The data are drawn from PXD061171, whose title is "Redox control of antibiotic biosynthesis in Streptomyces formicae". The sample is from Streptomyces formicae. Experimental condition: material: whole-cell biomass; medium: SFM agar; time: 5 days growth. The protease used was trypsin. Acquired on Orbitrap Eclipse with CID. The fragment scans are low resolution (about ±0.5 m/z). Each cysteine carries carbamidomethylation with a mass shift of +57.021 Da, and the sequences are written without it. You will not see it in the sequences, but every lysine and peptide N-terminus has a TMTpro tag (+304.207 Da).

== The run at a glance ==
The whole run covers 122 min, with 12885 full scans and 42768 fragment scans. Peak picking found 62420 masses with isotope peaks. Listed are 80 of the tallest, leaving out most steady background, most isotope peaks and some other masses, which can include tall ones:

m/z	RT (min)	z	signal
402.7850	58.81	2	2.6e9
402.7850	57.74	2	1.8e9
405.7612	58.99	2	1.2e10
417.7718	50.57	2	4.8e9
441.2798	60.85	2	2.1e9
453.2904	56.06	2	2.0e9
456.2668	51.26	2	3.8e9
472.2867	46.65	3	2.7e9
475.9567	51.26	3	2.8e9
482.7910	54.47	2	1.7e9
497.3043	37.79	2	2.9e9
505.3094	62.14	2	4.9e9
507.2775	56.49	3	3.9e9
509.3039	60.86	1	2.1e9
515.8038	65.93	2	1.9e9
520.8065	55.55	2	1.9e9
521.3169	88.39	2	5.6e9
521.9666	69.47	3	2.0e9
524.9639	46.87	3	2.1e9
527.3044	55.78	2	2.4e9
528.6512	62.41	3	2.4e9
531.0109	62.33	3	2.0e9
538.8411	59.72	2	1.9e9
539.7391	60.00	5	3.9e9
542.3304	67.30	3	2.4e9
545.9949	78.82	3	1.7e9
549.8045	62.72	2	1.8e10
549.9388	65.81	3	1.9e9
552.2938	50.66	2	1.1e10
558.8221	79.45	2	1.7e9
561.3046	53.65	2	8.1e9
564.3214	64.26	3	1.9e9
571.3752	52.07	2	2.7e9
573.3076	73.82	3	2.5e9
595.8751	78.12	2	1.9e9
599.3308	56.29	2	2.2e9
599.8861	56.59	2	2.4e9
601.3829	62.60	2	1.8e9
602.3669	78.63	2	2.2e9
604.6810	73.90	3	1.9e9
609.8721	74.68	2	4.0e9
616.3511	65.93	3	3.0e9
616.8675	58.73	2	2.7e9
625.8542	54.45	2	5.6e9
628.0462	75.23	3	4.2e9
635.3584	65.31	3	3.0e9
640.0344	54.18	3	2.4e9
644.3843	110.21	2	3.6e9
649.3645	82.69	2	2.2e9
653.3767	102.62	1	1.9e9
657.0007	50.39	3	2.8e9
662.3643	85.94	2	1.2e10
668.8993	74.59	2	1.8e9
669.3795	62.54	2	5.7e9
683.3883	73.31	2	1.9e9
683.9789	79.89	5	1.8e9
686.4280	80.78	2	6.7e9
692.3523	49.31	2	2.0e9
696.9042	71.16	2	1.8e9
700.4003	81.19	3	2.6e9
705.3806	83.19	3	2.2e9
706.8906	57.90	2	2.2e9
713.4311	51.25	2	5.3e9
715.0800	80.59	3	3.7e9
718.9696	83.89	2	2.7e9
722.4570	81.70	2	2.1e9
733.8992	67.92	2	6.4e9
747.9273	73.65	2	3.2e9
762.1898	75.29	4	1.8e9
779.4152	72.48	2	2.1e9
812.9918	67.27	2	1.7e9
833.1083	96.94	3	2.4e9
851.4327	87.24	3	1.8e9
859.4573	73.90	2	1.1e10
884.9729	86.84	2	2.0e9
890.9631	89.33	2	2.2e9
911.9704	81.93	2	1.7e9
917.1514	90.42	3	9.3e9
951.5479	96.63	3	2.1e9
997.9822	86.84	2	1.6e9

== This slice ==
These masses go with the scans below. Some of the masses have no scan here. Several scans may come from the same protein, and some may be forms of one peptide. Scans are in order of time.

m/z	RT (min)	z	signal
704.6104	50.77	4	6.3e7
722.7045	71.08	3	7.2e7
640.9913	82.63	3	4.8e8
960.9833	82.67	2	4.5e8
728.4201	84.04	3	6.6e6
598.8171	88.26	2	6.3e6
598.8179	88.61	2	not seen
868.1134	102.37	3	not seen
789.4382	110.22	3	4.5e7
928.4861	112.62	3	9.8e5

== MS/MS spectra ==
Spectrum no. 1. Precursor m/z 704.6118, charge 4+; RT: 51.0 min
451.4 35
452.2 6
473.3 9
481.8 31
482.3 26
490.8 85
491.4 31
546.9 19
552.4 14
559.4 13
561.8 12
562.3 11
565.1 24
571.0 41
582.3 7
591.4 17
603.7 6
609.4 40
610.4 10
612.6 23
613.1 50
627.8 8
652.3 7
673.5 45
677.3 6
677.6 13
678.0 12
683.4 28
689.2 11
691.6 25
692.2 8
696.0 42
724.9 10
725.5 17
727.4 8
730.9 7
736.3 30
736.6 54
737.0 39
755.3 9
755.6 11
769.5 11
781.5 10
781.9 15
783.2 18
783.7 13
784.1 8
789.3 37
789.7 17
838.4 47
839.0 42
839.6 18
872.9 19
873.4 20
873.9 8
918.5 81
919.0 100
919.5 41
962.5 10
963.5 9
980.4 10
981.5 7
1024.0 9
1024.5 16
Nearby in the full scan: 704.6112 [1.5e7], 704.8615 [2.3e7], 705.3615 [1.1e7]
Top hit: HNRPPAN[Deamidated]GLADINCPNCGTK
Estimated probability: 80%
Alternative assignments: HN[Deamidated]RPPANGLADINCPNCGTK (prob. 15%)
The site of the modification is ambiguous.
Explained peaks (first sequence):
  451.4 y1
  452.2 y1 13C
  490.8 y6++
  546.9 b7++
  552.4 y2
  571.0 y7++
  591.4 y3-H2O
  609.4 y3
  610.4 y3 13C
  627.8 y8++
  724.9 b11++
  736.6 b17+++
  769.5 y4
  781.5 b12++ or a4
  789.3 b19+++
  838.4 b13++
  918.5 b14++
  962.5 y6-H2O
  980.4 y6
  981.5 y6 13C
  1024.0 b16++

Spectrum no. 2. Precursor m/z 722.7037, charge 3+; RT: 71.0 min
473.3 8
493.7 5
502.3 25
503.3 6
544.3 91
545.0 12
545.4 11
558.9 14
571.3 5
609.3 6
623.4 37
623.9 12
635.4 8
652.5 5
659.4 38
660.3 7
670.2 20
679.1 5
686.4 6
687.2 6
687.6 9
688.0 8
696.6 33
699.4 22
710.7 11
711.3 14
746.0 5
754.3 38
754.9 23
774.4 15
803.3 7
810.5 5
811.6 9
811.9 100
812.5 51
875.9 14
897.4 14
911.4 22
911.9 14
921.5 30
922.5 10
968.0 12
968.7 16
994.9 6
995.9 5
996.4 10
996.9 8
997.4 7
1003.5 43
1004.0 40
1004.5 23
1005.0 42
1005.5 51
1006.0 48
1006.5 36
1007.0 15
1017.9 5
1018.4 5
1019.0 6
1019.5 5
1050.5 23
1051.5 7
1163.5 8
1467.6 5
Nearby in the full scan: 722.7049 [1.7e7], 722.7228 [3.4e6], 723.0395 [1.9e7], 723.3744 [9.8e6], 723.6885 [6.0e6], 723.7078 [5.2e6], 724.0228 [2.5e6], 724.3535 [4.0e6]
Top hit: RQNWNIEFDDAGAIGR
Estimated probability: 99%
Explained peaks:
  473.3 y5
  502.3 b5++
  544.3 y6
  558.9 b6++
  571.3 b2-H2O
  623.4 b7++
  659.4 y7
  660.3 y7 13C
  686.4 b3-NH3
  688.0 b8-H2O++
  696.6 b8++
  754.3 b9++
  774.4 y8
  811.9 b10++
  875.9 b12++
  911.4 b13++
  921.5 y9
  922.5 y9 13C
  968.0 b14++
  996.4 b15++
  1003.5 b5
  1050.5 y10
  1051.5 y10 13C
  1163.5 y11

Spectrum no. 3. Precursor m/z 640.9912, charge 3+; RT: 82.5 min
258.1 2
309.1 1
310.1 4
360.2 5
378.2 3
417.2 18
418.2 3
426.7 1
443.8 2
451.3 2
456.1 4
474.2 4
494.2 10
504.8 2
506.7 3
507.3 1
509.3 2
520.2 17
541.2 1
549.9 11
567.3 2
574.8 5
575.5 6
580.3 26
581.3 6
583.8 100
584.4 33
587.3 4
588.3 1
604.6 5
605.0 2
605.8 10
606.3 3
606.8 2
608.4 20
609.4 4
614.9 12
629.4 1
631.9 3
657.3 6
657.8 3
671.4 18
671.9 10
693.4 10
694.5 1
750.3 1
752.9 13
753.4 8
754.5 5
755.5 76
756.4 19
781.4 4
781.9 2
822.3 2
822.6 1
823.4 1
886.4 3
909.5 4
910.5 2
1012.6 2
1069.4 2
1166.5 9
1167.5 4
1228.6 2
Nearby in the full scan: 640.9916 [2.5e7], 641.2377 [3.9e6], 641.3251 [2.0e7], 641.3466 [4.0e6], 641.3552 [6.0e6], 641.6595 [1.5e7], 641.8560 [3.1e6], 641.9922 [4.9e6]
Top hit: GFVFPCSEIYGGQR
Estimated probability: 99%
Explained peaks:
  360.2 y3
  417.2 y4
  418.2 y4 13C
  509.3 b2
  574.8 y10-H2O++
  580.3 y5
  581.3 y5 13C
  583.8 y10++
  605.8 b8-H2O++
  608.4 b3
  609.4 b3 13C
  614.9 b8++
  657.3 y11++
  671.4 b9++
  693.4 y6
  694.5 y6 13C
  752.9 b10++
  755.5 b4
  756.4 b4 13C
  781.4 b11++
  909.5 y8
  910.5 y8 13C
  1012.6 b6
  1166.5 y10
  1167.5 y10 13C
  1228.6 b8

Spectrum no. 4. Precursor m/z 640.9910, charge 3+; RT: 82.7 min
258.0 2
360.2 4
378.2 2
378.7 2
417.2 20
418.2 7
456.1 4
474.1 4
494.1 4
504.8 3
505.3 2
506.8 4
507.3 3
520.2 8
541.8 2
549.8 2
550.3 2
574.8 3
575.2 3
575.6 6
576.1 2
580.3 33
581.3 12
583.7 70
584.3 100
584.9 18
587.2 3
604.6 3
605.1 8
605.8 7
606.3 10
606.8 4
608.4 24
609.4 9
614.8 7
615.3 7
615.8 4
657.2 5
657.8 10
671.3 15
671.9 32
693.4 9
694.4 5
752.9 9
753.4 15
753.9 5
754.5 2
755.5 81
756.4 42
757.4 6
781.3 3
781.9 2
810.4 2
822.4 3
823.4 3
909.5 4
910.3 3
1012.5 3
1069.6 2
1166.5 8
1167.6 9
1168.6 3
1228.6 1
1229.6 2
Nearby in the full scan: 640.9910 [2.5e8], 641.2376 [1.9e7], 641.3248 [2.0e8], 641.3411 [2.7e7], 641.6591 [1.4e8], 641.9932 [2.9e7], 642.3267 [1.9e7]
The same precursor as scan 3 and at about the same time. Shared peaks include scan 3's b10++, y3, y4, y5, y6, y8, y10 and y10++.
Top hit: GFVFPCSEIYGGQR
Estimated probability: 99%
Explained peaks:
  360.2 y3
  417.2 y4
  418.2 y4 13C
  550.3 b7++
  580.3 y5
  581.3 y5 13C
  584.3 y10++
  605.8 b8-H2O++
  608.4 b3
  609.4 b3 13C
  614.8 b8++
  671.3 b9++
  693.4 y6
  694.4 y6 13C
  753.4 b10++
  755.5 b4
  756.4 b4 13C
  822.4 y7
  909.5 y8
  1012.5 b6
  1069.6 y9
  1166.5 y10
  1228.6 b8

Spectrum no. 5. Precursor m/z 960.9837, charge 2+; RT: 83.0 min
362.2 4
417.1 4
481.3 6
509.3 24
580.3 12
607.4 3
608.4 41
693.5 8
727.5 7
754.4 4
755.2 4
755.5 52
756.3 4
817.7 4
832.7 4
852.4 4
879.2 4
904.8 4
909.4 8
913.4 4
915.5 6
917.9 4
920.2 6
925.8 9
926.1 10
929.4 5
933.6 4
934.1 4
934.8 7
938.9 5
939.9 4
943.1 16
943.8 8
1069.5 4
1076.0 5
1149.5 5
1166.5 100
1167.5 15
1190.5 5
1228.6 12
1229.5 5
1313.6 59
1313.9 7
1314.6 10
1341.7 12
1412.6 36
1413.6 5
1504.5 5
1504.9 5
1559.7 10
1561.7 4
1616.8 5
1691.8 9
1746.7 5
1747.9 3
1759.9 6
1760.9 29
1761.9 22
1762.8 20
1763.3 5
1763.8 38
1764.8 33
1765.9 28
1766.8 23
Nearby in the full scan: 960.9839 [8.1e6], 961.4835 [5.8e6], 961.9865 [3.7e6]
The same neutral mass as scan 3, at another charge. Recurring here: scan 3's b3, b4, b8, y4, y5, y6, y8 and y10.
Top hit: GFVFPCSEIYGGQR
Estimated probability: 99%
Explained peaks:
  362.2 b1
  417.1 y4
  481.3 a2
  509.3 b2
  580.3 y5
  608.4 b3
  693.5 y6
  727.5 a4
  755.5 b4
  756.3 b4 13C
  852.4 b5
  909.4 y8
  1069.5 y9
  1149.5 y10-NH3
  1166.5 y10
  1167.5 y10 13C
  1228.6 b8
  1229.5 b8 13C
  1313.6 y11
  1341.7 b9
  1412.6 y12
  1413.6 y12 13C
  1504.9 b10
  1559.7 y13
  1561.7 b11
  1746.7 b13
  1747.9 b13 13C

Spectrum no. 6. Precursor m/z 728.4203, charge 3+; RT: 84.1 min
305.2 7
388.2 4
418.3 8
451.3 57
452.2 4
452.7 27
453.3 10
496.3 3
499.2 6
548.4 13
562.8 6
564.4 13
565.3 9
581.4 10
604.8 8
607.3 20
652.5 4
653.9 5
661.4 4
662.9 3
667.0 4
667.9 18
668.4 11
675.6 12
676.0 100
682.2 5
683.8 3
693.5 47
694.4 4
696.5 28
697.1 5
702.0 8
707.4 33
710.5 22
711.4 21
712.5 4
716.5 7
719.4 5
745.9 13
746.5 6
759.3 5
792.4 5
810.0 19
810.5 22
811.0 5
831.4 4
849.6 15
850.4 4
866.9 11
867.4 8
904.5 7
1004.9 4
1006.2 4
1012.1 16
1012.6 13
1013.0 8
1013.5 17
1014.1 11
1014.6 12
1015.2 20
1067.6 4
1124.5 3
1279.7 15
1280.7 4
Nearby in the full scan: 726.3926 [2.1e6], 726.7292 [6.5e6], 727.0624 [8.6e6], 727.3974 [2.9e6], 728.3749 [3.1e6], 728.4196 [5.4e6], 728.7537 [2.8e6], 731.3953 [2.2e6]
Top hit: RAAWDYGPLGVELK
Estimated probability: 99%
Explained peaks:
  451.3 y1
  452.2 y1 13C
  452.7 b5++
  562.8 b7++
  564.4 y2
  667.9 b9++
  693.5 y3
  694.4 y3 13C
  696.5 b10++
  745.9 b11++
  810.5 b12++
  849.6 y5
  850.4 y5 13C
  866.9 b13++
  904.5 b5
  1067.6 b6
  1124.5 b7
  1279.7 y9
  1280.7 y9 13C

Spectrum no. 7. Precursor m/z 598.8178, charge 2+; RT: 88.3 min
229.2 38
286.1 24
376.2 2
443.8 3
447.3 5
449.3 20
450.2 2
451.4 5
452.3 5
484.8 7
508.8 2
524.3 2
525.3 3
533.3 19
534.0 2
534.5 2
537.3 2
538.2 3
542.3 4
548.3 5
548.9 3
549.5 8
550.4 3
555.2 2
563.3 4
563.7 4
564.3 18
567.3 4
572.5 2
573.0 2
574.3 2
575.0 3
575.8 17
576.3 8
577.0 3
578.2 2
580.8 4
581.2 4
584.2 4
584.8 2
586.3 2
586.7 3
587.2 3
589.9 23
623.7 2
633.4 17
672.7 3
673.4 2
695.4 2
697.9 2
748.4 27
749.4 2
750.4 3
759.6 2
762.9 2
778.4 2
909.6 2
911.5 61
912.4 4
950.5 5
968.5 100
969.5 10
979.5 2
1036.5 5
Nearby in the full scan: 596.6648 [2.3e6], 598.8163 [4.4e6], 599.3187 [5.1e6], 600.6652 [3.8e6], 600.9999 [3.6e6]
Top hit: AAWDYGPL
Estimated probability: 99%
Explained peaks:
  229.2 y2
  286.1 y3
  447.3 b2
  449.3 y4
  450.2 y4 13C
  564.3 y5
  589.9 precursor-H2O++
  633.4 b3
  748.4 b4
  749.4 b4 13C
  750.4 y6
  911.5 b5
  912.4 b5 13C
  950.5 b6-H2O
  968.5 b6
  969.5 b6 13C

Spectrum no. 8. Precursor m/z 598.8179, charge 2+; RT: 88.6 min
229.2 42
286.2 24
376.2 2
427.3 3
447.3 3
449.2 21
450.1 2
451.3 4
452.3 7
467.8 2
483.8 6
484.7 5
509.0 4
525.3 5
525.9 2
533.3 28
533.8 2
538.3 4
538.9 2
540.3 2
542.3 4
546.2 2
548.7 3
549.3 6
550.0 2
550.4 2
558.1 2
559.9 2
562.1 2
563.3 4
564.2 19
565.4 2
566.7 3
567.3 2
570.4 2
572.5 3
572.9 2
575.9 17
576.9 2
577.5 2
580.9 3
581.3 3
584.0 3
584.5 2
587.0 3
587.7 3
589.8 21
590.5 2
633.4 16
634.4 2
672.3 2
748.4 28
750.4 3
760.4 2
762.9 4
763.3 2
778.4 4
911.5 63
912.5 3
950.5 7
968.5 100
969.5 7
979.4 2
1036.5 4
The same precursor as scan 7 and at about the same time. Shared peaks include that scan's b4, b5, b6, y2, y3, y4, y5 and y6.
Top hit: AAWDYGPL
Estimated probability: 99%
Explained peaks:
  229.2 y2
  286.2 y3
  447.3 b2
  449.2 y4
  450.1 y4 13C
  564.2 y5
  589.8 precursor-H2O++
  633.4 b3
  634.4 b3 13C
  748.4 b4
  750.4 y6
  911.5 b5
  912.5 b5 13C
  950.5 b6-H2O
  968.5 b6
  969.5 b6 13C

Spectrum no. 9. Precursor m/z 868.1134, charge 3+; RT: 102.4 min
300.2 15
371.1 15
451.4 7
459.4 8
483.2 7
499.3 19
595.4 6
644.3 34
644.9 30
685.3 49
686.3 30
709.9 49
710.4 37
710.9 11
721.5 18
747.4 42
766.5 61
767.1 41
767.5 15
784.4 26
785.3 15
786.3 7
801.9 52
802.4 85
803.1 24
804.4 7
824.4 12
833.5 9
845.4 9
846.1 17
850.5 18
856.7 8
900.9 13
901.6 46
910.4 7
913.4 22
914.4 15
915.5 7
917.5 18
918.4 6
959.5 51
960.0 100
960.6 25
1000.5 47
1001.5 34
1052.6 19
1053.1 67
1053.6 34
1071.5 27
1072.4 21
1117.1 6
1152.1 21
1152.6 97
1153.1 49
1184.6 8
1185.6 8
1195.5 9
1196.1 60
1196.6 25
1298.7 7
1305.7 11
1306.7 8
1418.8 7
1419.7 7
Top hit: EDVVGIDSSVILASEVWQASGH
Estimated probability: 99%
Explained peaks:
  300.2 y3
  371.1 y4
  459.4 b6++
  499.3 y5
  685.3 y6
  709.9 b11++
  747.4 b4
  766.5 b12++
  784.4 y7
  785.3 y7 13C
  802.4 b13++
  804.4 b5
  845.4 b14++
  913.4 y8
  914.4 y8 13C
  917.5 b6
  918.4 b6 13C
  960.0 b16++
  1000.5 y9
  1001.5 y9 13C
  1052.6 b17++
  1071.5 y10
  1072.4 y10 13C
  1152.6 b19++
  1184.6 y11
  1185.6 y11 13C
  1196.1 b20++
  1305.7 b10
  1306.7 b10 13C
  1418.8 b11
  1419.7 b11 13C

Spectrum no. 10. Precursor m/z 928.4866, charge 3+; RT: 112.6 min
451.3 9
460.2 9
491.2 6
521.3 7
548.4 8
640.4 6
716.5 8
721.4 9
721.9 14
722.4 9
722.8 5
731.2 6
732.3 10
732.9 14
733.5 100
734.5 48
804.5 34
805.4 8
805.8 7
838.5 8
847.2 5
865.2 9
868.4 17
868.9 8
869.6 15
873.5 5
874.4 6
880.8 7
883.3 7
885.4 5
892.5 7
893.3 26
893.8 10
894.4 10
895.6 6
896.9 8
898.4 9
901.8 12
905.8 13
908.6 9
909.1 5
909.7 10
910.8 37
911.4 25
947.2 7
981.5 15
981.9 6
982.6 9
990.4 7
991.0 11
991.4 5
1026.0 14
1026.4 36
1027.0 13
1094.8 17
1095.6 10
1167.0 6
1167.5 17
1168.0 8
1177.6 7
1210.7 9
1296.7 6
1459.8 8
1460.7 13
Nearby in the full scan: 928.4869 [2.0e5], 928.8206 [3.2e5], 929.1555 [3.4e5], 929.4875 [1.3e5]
Top hit: TMLAFLLDSYFEDEAPNAK
Estimated probability: 99%
Explained peaks:
  451.3 y1
  721.4 b4
  733.5 y4
  734.5 y4 13C
  804.5 y5
  805.4 y5 13C
  868.4 b5 or b12++
  901.8 y13++
  981.5 b6
  991.0 b14++
  1026.4 b15++
  1094.8 b7
  1095.6 b7 13C
  1167.5 b18++
  1177.6 y8
  1296.7 b9
  1459.8 b10

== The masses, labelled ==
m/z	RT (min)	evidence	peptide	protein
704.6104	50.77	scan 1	HNRPPAN[Deamidated]GLADINCPNCGTK (site uncertain)	glyQS
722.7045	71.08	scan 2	RQNWNIEFDDAGAIGR	glyQS
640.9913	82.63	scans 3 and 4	GFVFPCSEIYGGQR	glyQS
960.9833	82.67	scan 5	GFVFPCSEIYGGQR	glyQS
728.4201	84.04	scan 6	RAAWDYGPLGVELK	glyQS
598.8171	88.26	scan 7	AAWDYGPL	glyQS
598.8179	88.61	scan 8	AAWDYGPL	glyQS
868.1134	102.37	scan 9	EDVVGIDSSVILASEVWQASGH	glyQS
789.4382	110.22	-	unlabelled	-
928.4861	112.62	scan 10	TMLAFLLDSYFEDEAPNAK	glyQS

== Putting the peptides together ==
- Scans 1, 2, 3, 4, 5, 6, 7, 8, 9 and 10: 7 peptides of Glycine--tRNA ligase (glyQS, A0A291Q815). These scans cover residues 17-43, 59-80, 111-130, 329-347 and 390-405 of its 460 residues.